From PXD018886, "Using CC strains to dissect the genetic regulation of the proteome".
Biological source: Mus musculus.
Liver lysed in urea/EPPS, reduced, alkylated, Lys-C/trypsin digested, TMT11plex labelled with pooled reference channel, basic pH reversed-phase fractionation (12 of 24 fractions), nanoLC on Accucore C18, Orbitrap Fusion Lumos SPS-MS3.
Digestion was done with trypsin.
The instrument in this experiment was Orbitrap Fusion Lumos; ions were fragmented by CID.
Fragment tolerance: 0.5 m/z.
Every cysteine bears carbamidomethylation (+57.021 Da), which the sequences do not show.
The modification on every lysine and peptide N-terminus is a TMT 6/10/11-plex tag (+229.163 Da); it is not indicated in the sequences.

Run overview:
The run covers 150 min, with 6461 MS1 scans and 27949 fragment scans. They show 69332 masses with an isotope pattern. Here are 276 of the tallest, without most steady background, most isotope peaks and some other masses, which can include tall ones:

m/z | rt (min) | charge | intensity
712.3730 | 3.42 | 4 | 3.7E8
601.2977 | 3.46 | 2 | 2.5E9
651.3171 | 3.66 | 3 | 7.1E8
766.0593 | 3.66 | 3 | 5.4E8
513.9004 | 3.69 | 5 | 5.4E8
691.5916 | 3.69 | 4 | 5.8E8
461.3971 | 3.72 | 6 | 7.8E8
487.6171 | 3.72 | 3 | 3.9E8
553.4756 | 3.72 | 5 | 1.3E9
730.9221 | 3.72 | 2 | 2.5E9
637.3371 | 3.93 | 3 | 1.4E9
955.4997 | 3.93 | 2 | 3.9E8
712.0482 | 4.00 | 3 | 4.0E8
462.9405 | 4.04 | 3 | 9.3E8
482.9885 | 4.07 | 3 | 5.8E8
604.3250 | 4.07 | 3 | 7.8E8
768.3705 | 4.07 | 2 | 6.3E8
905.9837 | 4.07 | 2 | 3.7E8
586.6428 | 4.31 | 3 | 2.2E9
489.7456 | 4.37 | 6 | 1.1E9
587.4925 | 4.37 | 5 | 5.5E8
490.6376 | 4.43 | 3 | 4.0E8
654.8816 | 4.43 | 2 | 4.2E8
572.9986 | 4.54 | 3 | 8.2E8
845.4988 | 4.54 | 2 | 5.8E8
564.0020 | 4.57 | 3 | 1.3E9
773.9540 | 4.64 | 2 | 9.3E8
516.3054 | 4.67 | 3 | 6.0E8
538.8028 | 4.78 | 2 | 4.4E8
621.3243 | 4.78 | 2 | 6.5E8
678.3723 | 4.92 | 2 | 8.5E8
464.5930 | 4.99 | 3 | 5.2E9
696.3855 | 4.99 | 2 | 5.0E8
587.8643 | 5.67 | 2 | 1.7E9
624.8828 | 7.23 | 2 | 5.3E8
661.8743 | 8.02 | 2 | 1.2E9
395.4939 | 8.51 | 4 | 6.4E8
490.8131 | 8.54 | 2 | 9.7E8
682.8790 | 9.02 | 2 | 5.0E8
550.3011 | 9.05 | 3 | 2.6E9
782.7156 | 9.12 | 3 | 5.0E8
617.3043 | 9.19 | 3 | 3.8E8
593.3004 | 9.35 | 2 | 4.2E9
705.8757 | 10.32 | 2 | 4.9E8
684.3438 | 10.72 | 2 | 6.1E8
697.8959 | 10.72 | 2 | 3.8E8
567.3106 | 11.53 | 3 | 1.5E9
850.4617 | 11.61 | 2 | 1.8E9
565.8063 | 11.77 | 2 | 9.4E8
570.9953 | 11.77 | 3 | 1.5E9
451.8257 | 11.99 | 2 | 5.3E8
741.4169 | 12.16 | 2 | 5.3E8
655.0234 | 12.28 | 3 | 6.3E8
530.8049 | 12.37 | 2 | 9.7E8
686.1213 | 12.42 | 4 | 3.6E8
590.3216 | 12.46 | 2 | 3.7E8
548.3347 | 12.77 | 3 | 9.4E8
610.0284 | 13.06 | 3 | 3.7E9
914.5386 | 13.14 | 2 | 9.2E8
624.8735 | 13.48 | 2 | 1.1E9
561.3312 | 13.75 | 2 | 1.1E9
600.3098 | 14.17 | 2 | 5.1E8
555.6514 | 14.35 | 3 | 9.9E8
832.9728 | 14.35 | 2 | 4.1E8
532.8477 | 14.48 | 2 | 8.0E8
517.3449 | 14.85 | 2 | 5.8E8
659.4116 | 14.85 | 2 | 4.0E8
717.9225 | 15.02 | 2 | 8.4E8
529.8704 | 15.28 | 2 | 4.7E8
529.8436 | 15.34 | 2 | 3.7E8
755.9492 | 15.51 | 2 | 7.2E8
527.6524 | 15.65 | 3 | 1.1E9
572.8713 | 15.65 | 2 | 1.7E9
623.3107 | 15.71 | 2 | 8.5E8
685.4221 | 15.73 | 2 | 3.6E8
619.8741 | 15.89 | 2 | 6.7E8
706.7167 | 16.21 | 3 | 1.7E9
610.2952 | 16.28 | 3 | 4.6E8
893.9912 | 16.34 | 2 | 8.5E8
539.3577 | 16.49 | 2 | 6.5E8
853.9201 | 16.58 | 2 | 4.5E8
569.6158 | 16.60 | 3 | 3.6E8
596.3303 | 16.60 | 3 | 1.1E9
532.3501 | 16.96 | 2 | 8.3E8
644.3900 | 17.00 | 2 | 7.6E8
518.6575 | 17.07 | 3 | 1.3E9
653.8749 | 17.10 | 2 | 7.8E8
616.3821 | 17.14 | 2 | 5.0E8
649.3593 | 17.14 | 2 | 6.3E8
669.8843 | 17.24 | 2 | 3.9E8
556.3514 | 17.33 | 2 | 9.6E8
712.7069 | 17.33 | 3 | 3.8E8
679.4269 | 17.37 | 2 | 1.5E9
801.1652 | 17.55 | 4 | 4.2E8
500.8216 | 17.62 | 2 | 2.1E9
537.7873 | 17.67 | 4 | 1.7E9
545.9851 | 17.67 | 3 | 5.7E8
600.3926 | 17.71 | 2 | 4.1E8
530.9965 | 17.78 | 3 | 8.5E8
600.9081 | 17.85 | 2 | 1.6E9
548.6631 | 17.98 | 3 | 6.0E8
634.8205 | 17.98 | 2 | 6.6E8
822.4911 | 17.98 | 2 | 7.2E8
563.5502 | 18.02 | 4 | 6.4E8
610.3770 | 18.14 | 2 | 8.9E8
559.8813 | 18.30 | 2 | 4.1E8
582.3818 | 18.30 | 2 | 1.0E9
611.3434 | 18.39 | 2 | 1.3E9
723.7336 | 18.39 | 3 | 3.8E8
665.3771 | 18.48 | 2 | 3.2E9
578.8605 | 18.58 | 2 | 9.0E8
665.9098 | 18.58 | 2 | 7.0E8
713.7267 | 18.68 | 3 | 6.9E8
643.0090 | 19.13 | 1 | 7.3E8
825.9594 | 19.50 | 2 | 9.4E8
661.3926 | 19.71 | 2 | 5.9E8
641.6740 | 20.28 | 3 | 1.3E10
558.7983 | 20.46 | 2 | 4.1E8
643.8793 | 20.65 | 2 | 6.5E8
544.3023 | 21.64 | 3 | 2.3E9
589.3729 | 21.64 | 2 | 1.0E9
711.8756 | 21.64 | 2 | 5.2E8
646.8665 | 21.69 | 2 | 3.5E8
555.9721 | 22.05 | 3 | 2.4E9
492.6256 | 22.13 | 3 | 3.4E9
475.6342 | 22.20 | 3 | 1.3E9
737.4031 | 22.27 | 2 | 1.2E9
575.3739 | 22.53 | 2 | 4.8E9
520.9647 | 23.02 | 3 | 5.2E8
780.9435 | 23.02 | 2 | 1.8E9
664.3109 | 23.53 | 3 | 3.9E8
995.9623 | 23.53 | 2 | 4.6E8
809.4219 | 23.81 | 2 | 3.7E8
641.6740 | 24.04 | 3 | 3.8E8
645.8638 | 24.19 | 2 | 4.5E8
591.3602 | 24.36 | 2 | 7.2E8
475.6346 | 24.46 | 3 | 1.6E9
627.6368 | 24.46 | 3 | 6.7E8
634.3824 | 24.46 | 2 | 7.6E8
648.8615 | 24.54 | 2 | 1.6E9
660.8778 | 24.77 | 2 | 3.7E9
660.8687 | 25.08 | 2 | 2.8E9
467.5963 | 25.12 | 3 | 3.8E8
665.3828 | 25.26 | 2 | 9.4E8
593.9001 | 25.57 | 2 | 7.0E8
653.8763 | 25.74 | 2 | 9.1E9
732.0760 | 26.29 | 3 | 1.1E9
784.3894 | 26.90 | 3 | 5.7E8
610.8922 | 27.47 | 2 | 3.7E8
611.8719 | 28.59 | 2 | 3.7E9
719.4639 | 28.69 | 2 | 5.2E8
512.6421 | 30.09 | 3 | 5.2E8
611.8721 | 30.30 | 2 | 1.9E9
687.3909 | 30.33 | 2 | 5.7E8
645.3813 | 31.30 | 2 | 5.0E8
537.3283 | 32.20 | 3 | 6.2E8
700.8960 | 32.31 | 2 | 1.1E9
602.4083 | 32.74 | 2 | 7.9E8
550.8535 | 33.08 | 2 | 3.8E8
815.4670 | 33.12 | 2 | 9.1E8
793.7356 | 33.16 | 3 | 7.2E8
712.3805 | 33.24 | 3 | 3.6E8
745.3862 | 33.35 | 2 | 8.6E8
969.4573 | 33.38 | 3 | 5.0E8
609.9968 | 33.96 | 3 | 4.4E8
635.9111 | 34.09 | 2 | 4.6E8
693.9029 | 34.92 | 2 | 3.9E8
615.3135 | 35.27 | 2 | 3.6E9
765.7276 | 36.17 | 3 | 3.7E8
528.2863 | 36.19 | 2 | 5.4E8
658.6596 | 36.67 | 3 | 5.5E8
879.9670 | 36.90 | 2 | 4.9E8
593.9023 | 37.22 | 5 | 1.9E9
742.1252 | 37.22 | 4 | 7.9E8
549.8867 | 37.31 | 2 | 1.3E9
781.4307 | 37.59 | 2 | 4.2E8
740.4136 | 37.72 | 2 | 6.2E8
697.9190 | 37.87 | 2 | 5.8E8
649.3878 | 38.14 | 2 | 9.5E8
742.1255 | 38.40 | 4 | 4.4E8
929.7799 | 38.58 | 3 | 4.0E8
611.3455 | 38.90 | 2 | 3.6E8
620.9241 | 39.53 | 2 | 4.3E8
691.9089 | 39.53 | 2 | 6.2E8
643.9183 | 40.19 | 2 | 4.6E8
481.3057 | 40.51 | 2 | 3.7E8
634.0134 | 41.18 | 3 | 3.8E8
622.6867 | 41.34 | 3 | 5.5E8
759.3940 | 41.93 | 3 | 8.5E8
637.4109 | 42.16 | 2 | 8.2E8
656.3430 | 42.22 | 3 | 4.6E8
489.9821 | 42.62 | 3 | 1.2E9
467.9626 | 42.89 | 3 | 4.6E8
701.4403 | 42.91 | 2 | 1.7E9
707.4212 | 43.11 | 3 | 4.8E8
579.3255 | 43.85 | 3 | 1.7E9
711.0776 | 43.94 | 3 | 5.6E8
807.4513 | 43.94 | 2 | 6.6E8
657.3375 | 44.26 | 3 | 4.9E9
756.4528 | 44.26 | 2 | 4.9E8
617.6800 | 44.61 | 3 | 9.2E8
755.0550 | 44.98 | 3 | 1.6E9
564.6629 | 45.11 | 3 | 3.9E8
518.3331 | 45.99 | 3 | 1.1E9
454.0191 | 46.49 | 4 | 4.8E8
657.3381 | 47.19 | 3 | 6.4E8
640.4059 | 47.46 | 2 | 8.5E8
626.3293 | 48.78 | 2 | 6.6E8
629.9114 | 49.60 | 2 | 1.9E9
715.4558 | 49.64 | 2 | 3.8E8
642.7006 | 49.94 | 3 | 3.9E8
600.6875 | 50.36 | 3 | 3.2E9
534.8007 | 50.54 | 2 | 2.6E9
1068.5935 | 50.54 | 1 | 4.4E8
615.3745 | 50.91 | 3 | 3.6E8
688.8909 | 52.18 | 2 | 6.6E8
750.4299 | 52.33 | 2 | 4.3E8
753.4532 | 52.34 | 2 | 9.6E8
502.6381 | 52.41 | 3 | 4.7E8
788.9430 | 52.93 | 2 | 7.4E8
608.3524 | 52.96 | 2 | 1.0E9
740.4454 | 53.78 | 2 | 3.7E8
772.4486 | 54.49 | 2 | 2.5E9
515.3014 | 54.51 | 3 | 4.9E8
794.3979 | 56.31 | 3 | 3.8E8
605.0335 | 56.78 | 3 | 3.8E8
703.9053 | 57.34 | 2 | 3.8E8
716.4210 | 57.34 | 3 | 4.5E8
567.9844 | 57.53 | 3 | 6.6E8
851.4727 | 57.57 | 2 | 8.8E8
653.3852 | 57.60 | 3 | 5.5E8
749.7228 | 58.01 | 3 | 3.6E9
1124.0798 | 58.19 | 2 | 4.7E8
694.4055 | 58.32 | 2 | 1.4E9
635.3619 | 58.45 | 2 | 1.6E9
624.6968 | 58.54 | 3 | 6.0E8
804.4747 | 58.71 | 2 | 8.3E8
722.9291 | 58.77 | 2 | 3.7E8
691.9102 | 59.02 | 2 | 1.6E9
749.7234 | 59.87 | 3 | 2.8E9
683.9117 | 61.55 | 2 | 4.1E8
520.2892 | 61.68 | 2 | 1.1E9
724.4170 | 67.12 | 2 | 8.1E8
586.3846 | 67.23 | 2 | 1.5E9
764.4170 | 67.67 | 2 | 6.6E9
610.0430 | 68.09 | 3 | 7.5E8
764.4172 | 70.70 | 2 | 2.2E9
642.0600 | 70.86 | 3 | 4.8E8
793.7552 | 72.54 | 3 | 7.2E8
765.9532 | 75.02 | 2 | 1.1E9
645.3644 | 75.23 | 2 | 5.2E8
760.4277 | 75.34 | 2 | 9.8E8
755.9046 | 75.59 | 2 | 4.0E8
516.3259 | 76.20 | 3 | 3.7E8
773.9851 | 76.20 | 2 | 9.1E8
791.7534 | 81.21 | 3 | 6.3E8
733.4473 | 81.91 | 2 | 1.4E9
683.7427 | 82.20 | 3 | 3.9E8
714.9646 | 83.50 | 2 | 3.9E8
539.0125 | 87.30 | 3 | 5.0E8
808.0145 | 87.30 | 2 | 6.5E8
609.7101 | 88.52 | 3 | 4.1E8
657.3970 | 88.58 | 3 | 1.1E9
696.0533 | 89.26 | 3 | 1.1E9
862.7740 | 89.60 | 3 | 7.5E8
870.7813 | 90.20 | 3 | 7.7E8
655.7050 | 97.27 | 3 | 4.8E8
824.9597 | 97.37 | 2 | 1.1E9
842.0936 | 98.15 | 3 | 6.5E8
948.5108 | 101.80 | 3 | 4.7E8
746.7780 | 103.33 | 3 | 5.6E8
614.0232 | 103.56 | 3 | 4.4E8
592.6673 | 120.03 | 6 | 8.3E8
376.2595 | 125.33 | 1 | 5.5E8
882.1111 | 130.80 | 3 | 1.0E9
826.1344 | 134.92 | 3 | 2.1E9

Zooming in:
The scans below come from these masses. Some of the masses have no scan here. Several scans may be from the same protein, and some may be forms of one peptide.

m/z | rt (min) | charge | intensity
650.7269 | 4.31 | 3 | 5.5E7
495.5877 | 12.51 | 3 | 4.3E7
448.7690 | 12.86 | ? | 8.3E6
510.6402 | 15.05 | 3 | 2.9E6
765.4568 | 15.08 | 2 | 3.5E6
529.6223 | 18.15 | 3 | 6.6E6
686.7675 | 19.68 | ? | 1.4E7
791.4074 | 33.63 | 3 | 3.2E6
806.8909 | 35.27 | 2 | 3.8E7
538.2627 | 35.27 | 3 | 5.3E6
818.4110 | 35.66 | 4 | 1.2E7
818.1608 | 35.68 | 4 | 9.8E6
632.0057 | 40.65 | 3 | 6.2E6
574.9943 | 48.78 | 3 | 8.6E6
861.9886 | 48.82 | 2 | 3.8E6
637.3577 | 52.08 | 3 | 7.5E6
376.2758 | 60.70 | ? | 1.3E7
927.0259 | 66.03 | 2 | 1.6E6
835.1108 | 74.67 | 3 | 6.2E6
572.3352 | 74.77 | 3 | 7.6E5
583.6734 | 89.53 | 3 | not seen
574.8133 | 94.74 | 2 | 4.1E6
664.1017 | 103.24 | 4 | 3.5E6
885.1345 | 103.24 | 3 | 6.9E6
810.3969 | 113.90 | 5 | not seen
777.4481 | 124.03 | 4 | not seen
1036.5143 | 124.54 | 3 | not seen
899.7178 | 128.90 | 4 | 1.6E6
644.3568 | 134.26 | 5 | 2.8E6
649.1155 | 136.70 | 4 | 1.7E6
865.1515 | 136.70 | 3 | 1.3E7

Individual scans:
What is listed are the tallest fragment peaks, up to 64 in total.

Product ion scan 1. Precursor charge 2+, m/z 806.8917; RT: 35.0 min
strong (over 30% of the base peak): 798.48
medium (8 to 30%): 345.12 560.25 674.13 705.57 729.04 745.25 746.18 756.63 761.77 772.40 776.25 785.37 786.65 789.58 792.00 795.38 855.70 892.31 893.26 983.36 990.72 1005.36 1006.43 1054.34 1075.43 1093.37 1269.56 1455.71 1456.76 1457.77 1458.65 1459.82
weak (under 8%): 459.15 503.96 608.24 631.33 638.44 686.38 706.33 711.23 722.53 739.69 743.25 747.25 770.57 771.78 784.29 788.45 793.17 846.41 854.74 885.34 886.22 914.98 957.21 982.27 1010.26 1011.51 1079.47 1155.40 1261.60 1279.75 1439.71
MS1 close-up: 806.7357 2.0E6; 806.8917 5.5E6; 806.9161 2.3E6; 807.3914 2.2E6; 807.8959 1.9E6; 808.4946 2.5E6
Annotation:
mz,ion
345.12,b1
1005.36,b7
892.31,b6
560.25,b3
745.25,b5
1075.43,b8-NH3
608.24,y4
982.27,y7
631.33,b4
1261.60,b9-NH3
459.15,b2
ID: DNTANFLSWCR
Reliability: very strong, 99%
Alternative assignments: n/a

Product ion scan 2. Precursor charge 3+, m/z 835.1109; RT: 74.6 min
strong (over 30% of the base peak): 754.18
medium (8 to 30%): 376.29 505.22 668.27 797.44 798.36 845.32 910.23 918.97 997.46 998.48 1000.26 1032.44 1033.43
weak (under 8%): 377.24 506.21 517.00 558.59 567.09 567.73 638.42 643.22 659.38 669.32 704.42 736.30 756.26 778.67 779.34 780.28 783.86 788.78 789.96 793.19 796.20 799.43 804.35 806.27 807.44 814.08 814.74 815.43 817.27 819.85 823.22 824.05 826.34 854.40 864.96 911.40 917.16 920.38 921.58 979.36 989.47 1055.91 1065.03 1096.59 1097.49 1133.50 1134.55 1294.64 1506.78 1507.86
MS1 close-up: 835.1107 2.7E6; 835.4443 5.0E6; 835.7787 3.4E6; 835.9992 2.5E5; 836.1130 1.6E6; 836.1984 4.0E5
Annotation:
mz,ion
754.18,b11²⁺
918.97,b14²⁺
797.44,y4 or b12²⁺
668.27,y3
997.46,y6
1000.26,b15²⁺
376.29,y1
505.22,y2
998.48,y6 iso1
845.32,b13-H2O²⁺ or b13-NH3²⁺
910.23,y5
1032.44,b7
669.32,y3 iso1
806.27,b5
506.21,y2 iso1
780.28,y4-NH3
1133.50,b8
911.40,y5 iso1
704.42,b10²⁺
1134.55,b8 iso1
1096.59,y7
638.42,b9-H2O²⁺
1506.78,b11
1097.49,y7 iso1
377.24,y1 iso1
ID: VENAYILTCNVSLEYEK
Reliability: very strong, 99%
Alternative assignments: n/a

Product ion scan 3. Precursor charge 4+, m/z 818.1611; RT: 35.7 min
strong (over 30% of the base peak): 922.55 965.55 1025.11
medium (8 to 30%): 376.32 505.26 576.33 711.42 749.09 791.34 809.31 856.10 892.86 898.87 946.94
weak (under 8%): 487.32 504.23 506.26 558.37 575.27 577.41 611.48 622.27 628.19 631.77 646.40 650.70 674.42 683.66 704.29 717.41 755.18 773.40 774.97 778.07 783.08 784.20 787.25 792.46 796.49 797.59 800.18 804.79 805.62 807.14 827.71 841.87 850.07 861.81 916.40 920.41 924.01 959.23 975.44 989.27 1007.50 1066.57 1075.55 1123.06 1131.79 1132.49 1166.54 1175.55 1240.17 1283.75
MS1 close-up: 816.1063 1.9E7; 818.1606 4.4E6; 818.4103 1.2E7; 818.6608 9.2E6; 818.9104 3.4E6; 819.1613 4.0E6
Annotation:
mz,ion
922.55,b23³⁺
965.55,b24³⁺
1025.11,b16²⁺
898.87,b22³⁺
505.26,y2
576.33,y3
711.42,y17³⁺ or b17-H2O³⁺
892.86,b22-H2O³⁺
749.09,b18-H2O³⁺
791.34,y5
376.32,y1
946.94,b14²⁺
856.10,b21³⁺
704.29,y4
1240.17,b20²⁺
975.44,b15²⁺
1007.50,y7
841.87,b12²⁺
1075.55,b17²⁺
506.26,y2 iso1
920.41,y6
577.41,y3 iso1
1123.06,b18-H2O²⁺
487.32,y2-H2O
1283.75,b21²⁺
792.46,y5 iso1
ID: EDHVIISDSHCCPLGVTLSESQAEK
Reliability: very strong, 99%
Alternative assignments: n/a

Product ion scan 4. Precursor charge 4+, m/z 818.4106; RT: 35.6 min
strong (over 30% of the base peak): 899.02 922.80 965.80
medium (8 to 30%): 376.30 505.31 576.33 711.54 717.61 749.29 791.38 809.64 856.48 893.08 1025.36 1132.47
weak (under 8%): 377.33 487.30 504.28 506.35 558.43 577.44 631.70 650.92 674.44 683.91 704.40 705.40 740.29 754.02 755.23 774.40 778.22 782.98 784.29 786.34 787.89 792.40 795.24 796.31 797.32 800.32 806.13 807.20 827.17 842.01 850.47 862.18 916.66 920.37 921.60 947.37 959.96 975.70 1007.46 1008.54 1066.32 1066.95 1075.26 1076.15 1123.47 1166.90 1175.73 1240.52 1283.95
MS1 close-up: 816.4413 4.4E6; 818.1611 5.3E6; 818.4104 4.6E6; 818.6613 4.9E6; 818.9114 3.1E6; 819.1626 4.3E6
Annotation:
mz,ion
922.80,b23³⁺
965.80,b24³⁺
899.02,b22³⁺
1025.36,b16²⁺
505.31,y2
711.54,y17³⁺ or b17-H2O³⁺
576.33,y3
893.08,b22-H2O³⁺ or b22-NH3³⁺
749.29,b18-H2O³⁺ or y18³⁺
1132.47,b18²⁺
376.30,y1
791.38,y5
856.48,b21³⁺
717.61,b17³⁺
975.70,b15²⁺
842.01,b12²⁺
704.40,y4
577.44,y3 iso1
506.35,y2 iso1
1007.46,y7
792.40,y5 iso1
487.30,y2-H2O
920.37,y6
705.40,y4 iso1
1008.54,y7 iso1
377.33,y1 iso1
ID: EDHVIISDSHCCPLGVTLSESQAEK at M+1
Reliability: very strong, 99%
Alternative assignments: n/a

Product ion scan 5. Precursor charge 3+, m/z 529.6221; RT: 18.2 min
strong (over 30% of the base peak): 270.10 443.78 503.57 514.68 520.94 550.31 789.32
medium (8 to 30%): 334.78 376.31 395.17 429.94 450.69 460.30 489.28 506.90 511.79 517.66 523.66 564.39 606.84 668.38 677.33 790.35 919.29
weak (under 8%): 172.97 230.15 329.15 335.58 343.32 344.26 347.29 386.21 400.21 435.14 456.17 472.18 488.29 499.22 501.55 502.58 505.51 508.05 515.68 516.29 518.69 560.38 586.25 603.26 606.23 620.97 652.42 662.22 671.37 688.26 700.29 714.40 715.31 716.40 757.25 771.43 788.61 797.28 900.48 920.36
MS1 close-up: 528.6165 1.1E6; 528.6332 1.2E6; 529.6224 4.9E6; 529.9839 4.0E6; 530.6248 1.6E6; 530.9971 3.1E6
Annotation:
mz,ion
489.28,a3
919.29,b6
460.30,y4
523.66,precursor-H2O³⁺
668.38,y6
334.78,y6²⁺
564.39,b8²⁺
677.33,b4
797.28,y7
920.36,b6 iso1
347.29,y3
671.37,b10²⁺
ID: VTSCLEHALTAR
Reliability: very strong, 99%
Alternative assignments: n/a

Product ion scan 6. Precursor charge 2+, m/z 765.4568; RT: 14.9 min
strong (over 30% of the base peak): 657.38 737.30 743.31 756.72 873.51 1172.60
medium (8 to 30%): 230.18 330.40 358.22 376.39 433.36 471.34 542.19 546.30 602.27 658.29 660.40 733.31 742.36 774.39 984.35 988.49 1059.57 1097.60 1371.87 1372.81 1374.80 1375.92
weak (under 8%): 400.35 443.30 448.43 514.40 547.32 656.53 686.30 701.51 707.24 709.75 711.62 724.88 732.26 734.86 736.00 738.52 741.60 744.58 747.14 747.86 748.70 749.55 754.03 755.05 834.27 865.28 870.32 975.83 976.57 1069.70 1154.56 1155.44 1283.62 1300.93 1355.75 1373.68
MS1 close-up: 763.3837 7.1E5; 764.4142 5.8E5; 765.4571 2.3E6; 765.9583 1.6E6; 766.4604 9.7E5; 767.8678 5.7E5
Annotation:
mz,ion
756.72,precursor-H2O²⁺
657.38,b4
873.51,y6
1172.60,y9
1059.57,y8
988.49,y7
542.19,b3
774.39,y5
433.36,y2
358.22,b1
471.34,b2
660.40,y4
984.35,b7
1097.60,b8
546.30,y3
376.39,y1
658.29,b4 iso1
330.40,a1
870.32,b6
547.32,y3 iso1
443.30,a2
514.40,a3
ID: QLADVNNLGK
Reliability: very strong, 99%
Alternative assignments: n/a

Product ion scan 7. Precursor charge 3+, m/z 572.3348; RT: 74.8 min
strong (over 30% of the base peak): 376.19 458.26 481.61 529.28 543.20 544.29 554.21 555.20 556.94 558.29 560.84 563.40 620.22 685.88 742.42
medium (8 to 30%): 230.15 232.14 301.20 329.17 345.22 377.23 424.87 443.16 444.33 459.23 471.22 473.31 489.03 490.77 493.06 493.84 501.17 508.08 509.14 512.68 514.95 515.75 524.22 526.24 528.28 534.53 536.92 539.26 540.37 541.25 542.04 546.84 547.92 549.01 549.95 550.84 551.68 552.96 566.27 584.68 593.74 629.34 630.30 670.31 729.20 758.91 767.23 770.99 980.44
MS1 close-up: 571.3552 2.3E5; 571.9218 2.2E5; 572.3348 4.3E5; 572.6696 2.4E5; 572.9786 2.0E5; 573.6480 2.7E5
Annotation:
mz,ion
458.26,y4
685.88,b11²⁺
620.22,b10-H2O²⁺
742.42,b12²⁺
543.20,b8²⁺
529.28,y5
630.30,y6
593.74,b9²⁺
493.84,b7²⁺
459.23,y4 iso1
232.14,y2
345.22,y3
770.99,b13²⁺
629.34,b10²⁺
ID: QVLASEEVTALLGR
Reliability: strong, 90%
Alternative assignments: n/a

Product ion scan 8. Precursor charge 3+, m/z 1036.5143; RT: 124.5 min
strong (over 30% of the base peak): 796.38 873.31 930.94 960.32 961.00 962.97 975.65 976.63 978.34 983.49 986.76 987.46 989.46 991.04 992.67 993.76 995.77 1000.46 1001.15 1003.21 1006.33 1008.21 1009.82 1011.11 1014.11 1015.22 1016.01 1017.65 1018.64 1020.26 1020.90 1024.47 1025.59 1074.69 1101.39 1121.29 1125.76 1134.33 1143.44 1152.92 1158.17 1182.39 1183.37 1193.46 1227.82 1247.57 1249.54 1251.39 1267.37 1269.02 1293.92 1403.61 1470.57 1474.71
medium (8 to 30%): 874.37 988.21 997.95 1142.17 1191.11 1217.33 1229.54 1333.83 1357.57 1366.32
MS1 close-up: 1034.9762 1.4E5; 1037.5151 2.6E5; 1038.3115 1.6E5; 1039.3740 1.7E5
Annotation:
mz,ion
1006.33,y7
930.94,b15²⁺
960.32,b7
873.31,b6
1247.57,y9
1134.33,y8
1474.71,y11
1470.57,b12
1074.69,y17²⁺
1229.54,b10
997.95,y15²⁺
874.37,b6 iso1
1357.57,b11
ID: DVQSTLSPGDQLYQVIQSWEHYRE
Reliability: very strong, 99%
Alternative assignments: n/a

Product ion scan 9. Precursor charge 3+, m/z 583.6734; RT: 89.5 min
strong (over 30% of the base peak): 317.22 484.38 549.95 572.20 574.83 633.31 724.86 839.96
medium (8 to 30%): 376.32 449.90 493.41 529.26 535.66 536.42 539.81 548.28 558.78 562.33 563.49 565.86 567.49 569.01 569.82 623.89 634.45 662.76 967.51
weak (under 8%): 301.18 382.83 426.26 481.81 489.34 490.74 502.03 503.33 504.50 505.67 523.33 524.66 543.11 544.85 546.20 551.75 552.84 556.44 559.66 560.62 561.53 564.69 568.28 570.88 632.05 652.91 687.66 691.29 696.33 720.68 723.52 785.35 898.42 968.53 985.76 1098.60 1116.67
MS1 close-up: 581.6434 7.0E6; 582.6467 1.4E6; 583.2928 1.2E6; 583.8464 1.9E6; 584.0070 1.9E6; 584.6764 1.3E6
Annotation:
mz,ion
633.31,y3
549.95,b8-H2O²⁺
484.38,b7-H2O²⁺
317.22,y3²⁺
967.51,b7-H2O
493.41,b7²⁺
376.32,y1
567.49,b3-H2O
634.45,y3 iso1
449.90,b6²⁺
558.78,b8²⁺
1116.67,b8
985.76,b7
785.35,b5
968.53,b7-H2O iso1
1098.60,b8-H2O
426.26,y5²⁺
ID: LLETVISMPCK
Reliability: very strong, 99%
Alternative assignments: n/a

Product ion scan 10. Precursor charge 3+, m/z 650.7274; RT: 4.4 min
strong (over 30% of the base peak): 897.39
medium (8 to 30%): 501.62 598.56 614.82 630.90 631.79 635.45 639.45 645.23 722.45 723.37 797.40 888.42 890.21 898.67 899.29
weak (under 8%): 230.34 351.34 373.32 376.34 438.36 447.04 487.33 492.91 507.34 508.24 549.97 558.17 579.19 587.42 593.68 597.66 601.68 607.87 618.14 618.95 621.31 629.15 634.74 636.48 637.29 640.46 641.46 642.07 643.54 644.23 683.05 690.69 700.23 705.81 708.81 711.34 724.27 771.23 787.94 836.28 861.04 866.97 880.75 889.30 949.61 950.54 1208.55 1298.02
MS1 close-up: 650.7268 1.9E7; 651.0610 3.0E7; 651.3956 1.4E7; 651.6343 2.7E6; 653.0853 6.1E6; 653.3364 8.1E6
Annotation:
mz,ion
501.62,b4²⁺
723.37,y4
722.45,b8²⁺
614.82,b6²⁺
507.34,y2
724.27,y4 iso1
587.42,b1
787.94,b9²⁺
376.34,y1
949.61,y6
ID: KREEILSEMK
Reliability: very strong, 99%
Alternative assignments: n/a

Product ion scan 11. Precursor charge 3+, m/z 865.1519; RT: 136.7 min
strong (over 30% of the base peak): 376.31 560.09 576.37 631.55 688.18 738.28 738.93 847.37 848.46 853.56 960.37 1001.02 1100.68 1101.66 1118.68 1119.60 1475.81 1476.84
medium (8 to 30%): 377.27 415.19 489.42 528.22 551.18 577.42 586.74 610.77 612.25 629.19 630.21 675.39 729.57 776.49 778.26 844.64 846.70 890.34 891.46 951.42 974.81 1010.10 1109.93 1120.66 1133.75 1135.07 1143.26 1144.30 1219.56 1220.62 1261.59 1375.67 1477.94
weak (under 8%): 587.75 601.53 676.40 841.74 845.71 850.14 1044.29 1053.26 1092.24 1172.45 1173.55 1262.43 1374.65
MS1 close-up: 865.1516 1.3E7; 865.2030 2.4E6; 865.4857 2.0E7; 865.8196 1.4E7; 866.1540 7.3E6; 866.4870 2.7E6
Annotation:
mz,ion
847.37,b5
1118.68,y8
1119.60,y8 iso1
848.46,b5 iso1
576.37,y3
560.09,y8²⁺
738.28,b11²⁺
1101.66,y8-NH3
960.37,b15²⁺
688.18,b10²⁺
376.31,y1
1475.81,b11
1100.68,b18-H2O²⁺ or y8-H2O
631.55,b9²⁺
610.77,y9²⁺
577.42,y3 iso1
675.39,y4
489.42,y2
776.49,y5
1219.56,y9
1261.59,b9
1109.93,b18²⁺
377.27,y1 iso1
729.57,b11-H2O²⁺
1053.26,b17²⁺
676.40,y4 iso1
1262.43,b9 iso1
1374.65,b10
601.53,y9-H2O²⁺
ID: LYDLLPGMELTPMNTVSLK
Reliability: very strong, 99%
Alternative assignments: n/a

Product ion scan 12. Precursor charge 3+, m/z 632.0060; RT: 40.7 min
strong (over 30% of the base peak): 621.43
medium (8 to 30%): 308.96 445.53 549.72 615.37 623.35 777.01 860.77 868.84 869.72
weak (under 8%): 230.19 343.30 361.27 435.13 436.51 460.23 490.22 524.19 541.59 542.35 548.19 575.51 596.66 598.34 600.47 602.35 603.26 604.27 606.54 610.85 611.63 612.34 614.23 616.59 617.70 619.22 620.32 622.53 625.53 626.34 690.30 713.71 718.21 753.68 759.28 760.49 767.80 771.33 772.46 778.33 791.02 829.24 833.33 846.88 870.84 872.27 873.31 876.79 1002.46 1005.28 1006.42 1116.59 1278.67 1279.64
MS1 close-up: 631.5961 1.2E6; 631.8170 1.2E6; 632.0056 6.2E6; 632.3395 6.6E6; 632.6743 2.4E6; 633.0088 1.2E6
Annotation:
mz,ion
445.53,y7²⁺
860.77,b13²⁺
308.96,y4²⁺
619.22,b3
759.28,b5-H2O
690.30,b4
771.33,y6-NH3
1278.67,b10
598.34,y4-H2O
361.27,y2
460.23,y3
490.22,b2
ID: LFEASVETGDRVWR
Reliability: very strong, 99%
Alternative assignments: n/a

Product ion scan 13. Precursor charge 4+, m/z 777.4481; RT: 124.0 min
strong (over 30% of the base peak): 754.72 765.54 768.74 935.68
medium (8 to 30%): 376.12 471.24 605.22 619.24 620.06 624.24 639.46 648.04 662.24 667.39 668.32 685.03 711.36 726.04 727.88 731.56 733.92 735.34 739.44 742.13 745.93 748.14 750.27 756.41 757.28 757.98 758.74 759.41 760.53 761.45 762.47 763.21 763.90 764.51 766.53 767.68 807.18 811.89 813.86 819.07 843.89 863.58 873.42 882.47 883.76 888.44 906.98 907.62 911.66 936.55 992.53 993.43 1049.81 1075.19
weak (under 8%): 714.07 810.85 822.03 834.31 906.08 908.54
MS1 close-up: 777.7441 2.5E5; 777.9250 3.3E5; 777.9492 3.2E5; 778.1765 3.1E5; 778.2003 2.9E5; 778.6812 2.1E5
Annotation:
mz,ion
935.68,y16²⁺
762.47,b5-H2O
906.98,y15²⁺
758.74,y12²⁺
667.39,b4
471.24,b2
1049.81,y18²⁺
376.12,y1
ID: QIPVLQTNNGPSLM[+15.9949]GLSTIATHLVK
Reliability: strong, 90%
Alternative assignments: n/a

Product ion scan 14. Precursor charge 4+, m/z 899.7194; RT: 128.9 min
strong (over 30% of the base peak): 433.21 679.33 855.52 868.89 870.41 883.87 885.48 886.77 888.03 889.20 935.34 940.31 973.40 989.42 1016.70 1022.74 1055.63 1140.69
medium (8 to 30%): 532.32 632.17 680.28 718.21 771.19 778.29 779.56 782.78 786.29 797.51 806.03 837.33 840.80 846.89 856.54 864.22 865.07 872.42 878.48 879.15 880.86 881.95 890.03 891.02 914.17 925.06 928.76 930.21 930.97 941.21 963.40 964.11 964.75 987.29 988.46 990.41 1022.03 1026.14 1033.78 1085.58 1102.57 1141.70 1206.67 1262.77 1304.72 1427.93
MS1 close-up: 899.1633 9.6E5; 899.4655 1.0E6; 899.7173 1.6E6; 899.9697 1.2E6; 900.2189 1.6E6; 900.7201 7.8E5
Annotation:
mz,ion
1016.70,y17²⁺
679.33,y4
935.34,y16²⁺
433.21,y2
1304.72,b22²⁺
930.21,b14²⁺
1262.77,y21²⁺
797.51,y13²⁺
532.32,y3
680.28,y4 iso1
632.17,b4
1427.93,b11
778.29,y5
ID: GSEEPPVFLEIHYMGSPNATEAPLVFVGK and a sodium ion in place of a proton (+21.982 Da), position not fixed by the fragments
Reliability: strong, 90%
Alternative assignments: n/a

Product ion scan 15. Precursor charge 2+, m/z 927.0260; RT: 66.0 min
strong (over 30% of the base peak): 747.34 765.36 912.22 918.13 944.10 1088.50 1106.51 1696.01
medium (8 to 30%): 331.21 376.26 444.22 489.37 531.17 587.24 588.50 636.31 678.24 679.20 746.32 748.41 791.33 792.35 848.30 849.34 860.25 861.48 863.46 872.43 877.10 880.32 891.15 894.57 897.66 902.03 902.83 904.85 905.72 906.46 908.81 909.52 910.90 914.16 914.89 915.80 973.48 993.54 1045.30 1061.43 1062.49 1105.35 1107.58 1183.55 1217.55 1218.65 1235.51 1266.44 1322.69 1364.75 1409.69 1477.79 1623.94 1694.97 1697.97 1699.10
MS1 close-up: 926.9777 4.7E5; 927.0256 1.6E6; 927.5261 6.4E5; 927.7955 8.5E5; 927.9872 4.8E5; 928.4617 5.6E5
Annotation:
mz,ion
918.13,precursor-H2O²⁺
1088.50,b8
747.34,y4-H2O
765.36,y4
1107.58,y7
1477.79,b11
376.26,y1
1409.69,y10
636.31,y3
1217.55,b9
993.54,y6
880.32,y5
1322.69,y9
489.37,y2
746.32,b5
531.17,b3
973.48,b7
1364.75,b10
1218.65,b9 iso1
1235.51,y8
863.46,y5-NH3
444.22,b2
331.21,b1
ID: TLSSQNLDEFLK
Reliability: very strong, 99%
Alternative assignments: n/a

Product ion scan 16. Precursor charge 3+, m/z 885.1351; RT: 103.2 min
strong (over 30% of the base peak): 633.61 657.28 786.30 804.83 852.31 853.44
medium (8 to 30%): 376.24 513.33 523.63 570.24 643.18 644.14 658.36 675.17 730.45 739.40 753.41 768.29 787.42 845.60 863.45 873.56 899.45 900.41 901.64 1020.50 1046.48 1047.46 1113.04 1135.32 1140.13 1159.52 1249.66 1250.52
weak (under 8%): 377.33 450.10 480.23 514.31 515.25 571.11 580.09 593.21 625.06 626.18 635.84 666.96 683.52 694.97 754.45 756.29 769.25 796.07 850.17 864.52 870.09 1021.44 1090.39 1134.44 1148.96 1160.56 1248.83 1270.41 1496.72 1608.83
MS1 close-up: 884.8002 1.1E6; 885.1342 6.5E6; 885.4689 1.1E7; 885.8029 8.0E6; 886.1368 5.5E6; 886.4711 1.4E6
Annotation:
mz,ion
804.83,b12²⁺
852.31,b5
853.44,b5 iso1
633.61,b9²⁺
657.28,y4
786.30,y5
570.24,y3
1046.48,y7
899.45,y6
513.33,y2
376.24,y1
900.41,y6 iso1
753.41,b4
1047.46,y7 iso1
658.36,y4 iso1
1020.50,b7
1113.04,y17²⁺
1159.52,y8
787.42,y5 iso1
768.29,y5-H2O
523.63,y7²⁺
1021.44,b7 iso1
1160.56,y8 iso1
450.10,y6²⁺
754.45,b4 iso1
514.31,y2 iso1
571.11,y3 iso1
1134.44,b8
593.21,b3
694.97,y10²⁺
ID: SLYCVPANMTQLFLESGHK
Reliability: very strong, 99%
Alternative assignments: n/a

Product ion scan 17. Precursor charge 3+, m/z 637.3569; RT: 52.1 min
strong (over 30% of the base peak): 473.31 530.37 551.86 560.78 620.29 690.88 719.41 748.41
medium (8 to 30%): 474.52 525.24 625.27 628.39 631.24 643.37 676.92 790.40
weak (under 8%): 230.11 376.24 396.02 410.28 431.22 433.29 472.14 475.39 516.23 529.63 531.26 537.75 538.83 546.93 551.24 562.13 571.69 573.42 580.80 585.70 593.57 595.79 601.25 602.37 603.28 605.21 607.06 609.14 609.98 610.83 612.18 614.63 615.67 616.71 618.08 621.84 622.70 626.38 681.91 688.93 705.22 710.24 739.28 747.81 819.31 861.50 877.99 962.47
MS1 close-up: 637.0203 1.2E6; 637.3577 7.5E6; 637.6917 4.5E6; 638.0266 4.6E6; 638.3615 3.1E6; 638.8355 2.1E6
Annotation:
mz,ion
719.41,b11²⁺
530.37,y3
560.78,b8²⁺
690.88,b10²⁺
473.31,y2
551.86,b8-H2O²⁺
525.24,b7²⁺
790.40,y5
631.24,precursor-H2O³⁺
643.37,y4
625.27,b9-H2O²⁺
531.26,y3 iso1
376.24,y1
861.50,y6
962.47,y7
819.31,b5
431.22,y6²⁺
ID: FFGTHETAFLGPK
Reliability: very strong, 99%
Alternative assignments: n/a

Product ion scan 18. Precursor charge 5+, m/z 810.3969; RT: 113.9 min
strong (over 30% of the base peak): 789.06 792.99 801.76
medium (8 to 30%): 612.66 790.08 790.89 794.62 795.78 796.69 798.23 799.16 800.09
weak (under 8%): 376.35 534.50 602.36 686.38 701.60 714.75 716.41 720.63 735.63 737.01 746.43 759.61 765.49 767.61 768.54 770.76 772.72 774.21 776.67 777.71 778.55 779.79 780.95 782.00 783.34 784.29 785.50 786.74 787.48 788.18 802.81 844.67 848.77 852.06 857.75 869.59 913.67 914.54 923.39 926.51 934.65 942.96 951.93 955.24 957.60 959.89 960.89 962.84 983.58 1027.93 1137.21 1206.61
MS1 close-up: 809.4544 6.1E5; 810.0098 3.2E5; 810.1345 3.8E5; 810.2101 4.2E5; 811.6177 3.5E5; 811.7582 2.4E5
Annotation: none
ID: unidentified

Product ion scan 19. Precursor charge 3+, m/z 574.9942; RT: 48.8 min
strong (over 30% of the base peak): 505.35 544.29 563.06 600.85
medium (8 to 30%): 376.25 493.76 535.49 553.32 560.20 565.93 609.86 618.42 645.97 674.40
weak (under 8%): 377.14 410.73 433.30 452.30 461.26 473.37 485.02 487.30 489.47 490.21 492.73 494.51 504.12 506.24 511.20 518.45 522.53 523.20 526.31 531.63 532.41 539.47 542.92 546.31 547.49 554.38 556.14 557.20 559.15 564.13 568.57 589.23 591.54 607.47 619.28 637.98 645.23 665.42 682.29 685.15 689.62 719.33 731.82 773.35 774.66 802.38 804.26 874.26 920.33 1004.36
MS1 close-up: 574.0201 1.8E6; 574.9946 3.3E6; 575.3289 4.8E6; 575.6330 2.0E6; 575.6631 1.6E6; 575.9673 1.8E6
Annotation:
mz,ion
600.85,b9-H2O²⁺
505.35,y2
544.29,b8-H2O²⁺
609.86,b9²⁺
376.25,y1
674.40,b10²⁺
618.42,y3
560.20,b3
553.32,b8²⁺
493.76,b7-H2O²⁺
506.24,y2 iso1
461.26,y6²⁺
719.33,y4
377.14,y1 iso1
487.30,y2-H2O
619.28,y3 iso1
ID: SGWEITTTLEK
Reliability: very strong, 99%
Alternative assignments: n/a

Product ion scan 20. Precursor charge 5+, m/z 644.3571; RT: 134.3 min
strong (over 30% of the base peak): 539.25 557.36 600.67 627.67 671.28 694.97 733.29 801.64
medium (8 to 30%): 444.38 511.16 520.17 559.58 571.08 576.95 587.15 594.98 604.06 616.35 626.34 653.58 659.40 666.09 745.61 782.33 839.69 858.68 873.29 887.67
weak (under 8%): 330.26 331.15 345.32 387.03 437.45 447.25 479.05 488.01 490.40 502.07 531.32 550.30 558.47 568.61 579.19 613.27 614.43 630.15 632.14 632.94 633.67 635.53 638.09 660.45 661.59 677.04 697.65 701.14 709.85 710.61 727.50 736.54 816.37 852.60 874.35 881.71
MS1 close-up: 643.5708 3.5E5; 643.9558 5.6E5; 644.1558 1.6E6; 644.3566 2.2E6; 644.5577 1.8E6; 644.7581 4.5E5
Annotation: none
ID: unassigned

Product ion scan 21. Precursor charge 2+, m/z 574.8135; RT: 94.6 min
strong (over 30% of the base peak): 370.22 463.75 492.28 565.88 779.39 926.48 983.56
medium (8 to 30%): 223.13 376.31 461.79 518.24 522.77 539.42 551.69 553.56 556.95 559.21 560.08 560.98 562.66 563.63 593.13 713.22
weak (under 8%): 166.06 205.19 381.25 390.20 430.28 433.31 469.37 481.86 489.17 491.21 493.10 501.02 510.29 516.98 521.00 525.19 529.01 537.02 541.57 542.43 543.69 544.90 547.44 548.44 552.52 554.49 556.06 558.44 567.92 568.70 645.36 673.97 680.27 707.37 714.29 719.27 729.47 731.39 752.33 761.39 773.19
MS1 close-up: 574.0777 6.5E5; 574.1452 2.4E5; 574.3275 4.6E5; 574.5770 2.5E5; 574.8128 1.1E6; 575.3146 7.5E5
Annotation:
mz,ion
779.39,b5
565.88,precursor-H2O²⁺
926.48,b6
370.22,y3
983.56,b7
223.13,y2
719.27,y6
205.19,y2-H2O
430.28,b2
469.37,y4
166.06,y1
761.39,b5-H2O
ID: TVYSVFGF
Reliability: very strong, 99%
Alternative assignments: n/a

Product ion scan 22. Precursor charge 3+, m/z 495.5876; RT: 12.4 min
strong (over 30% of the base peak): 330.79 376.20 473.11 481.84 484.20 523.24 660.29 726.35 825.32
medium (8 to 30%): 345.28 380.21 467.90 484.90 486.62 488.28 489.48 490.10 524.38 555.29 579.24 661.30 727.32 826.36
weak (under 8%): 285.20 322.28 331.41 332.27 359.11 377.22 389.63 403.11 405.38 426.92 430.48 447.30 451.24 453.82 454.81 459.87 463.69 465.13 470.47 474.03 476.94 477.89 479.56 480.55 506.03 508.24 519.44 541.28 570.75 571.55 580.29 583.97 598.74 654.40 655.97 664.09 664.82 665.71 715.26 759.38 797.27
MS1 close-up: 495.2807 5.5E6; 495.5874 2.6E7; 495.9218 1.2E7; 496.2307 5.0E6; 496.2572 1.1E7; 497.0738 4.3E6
Annotation:
mz,ion
523.24,y4
825.32,b5
330.79,y5²⁺
726.35,b4
660.29,y5
481.84,b6²⁺
376.20,y3
579.24,b3
826.36,b5 iso1
555.29,b7²⁺
524.38,y4 iso1
489.48,y8²⁺
380.21,y6²⁺
661.30,y5 iso1
727.32,b4 iso1
345.28,b1
759.38,y6
570.75,y9²⁺
377.22,y3 iso1
453.82,y7²⁺
508.24,b2
598.74,b8²⁺
359.11,y3-NH3
580.29,b3 iso1
ID: DYAFVHFSNR
Reliability: very strong, 99%
Alternative assignments: n/a

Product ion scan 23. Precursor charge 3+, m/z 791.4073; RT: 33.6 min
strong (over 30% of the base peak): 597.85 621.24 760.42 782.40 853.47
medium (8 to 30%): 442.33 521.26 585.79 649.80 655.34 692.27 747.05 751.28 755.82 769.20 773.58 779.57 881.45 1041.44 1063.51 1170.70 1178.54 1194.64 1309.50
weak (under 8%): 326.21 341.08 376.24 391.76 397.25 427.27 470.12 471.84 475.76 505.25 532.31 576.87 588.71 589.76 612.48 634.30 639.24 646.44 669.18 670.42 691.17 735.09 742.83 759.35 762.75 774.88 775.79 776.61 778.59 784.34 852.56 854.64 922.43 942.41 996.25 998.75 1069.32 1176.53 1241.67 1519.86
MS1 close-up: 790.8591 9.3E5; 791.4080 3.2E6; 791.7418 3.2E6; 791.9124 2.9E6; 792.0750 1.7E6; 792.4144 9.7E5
Annotation:
mz,ion
760.42,y11²⁺
853.47,b7
782.40,b6
597.85,y8²⁺
1194.64,y8
655.34,y9²⁺
1178.54,b10
751.28,y11-H2O²⁺
1309.50,y9
1063.51,b9
881.45,y5
669.18,b5
852.56,y13²⁺
854.64,b7 iso1
532.31,b9²⁺
505.25,y2
996.25,y6
634.30,y3
1176.53,y8-H2O
ID: SSPPAIAPLDPTDSCEEK
Reliability: very strong, 99%
Alternative assignments: n/a

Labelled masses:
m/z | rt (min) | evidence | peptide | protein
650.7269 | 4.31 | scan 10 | KREEILSEMK | A1cf
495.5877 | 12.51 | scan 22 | DYAFVHFSNR | A1cf
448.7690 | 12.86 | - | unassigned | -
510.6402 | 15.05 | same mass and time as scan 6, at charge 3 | QLADVNNLGK | Lap3
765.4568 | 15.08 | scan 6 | QLADVNNLGK | Lap3
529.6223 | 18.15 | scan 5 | VTSCLEHALTAR | Rdh5
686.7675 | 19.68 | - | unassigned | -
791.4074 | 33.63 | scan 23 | SSPPAIAPLDPTDSCEEK | Eif2d
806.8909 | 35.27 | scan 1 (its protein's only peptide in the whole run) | DNTANFLSWCR | Gas2 (rests on one peptide)
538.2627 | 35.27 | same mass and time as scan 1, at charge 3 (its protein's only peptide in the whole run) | DNTANFLSWCR | Gas2 (rests on one peptide)
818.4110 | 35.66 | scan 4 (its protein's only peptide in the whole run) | EDHVIISDSHCCPLGVTLSESQAEK at M+1 | Als2 (rests on one peptide)
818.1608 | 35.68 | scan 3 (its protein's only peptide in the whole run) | EDHVIISDSHCCPLGVTLSESQAEK | Als2 (rests on one peptide)
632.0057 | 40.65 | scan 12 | LFEASVETGDRVWR | Lap3
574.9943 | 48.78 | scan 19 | SGWEITTTLEK | Acot12
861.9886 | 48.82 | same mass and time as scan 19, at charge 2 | SGWEITTTLEK | Acot12
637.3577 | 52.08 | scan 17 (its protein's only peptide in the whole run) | FFGTHETAFLGPK | Hdgf (or a close relative) (rests on one peptide)
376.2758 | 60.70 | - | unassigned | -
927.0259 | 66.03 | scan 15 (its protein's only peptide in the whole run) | TLSSQNLDEFLK | Cyp4f17 (rests on one peptide)
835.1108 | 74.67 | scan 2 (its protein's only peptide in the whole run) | VENAYILTCNVSLEYEK | Cct6a (rests on one peptide)
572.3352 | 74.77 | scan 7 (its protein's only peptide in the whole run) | QVLASEEVTALLGR | Kdm5c (rests on one peptide)
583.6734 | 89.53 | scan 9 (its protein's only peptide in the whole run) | LLETVISMPCK | Pxdc1 (rests on one peptide)
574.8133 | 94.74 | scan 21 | TVYSVFGF | Tars1
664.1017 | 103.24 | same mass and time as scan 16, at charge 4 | SLYCVPANMTQLFLESGHK | Eif2d
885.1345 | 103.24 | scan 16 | SLYCVPANMTQLFLESGHK | Eif2d
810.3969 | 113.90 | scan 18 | unassigned | -
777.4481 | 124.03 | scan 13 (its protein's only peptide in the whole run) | QIPVLQTNNGPSLM[+15.9949]GLSTIATHLVK | Eef1e1 (rests on one peptide)
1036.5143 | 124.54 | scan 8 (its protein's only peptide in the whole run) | DVQSTLSPGDQLYQVIQSWEHYRE | Pglyrp1 (rests on one peptide)
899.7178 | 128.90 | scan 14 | GSEEPPVFLEIHYMGSPNATEAPLVFVGK and a sodium ion in place of a proton (+21.982 Da), position not fixed by the fragments | Lap3
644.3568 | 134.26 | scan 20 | unassigned | -
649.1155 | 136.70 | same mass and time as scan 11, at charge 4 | LYDLLPGMELTPMNTVSLK | A1cf
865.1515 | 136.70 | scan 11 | LYDLLPGMELTPMNTVSLK | A1cf

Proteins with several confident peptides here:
- Scans 6, 12 and 14: 3 peptides of Cytosol aminopeptidase (Lap3, Q9CPY7). These scans cover residues 254-282, 418-431 and 446-455 of its 519 residues.
- Scans 10, 11 and 22: 3 peptides of APOBEC1 complementation factor (A1cf, Q5YD48). These scans cover residues 148-157, 267-276 and 422-440 of its 595 residues.
- Scans 16 and 23: 2 peptides of Eukaryotic translation initiation factor 2D (Eif2d, Q61211). These scans cover residues 183-200 and 370-388 of its 570 residues.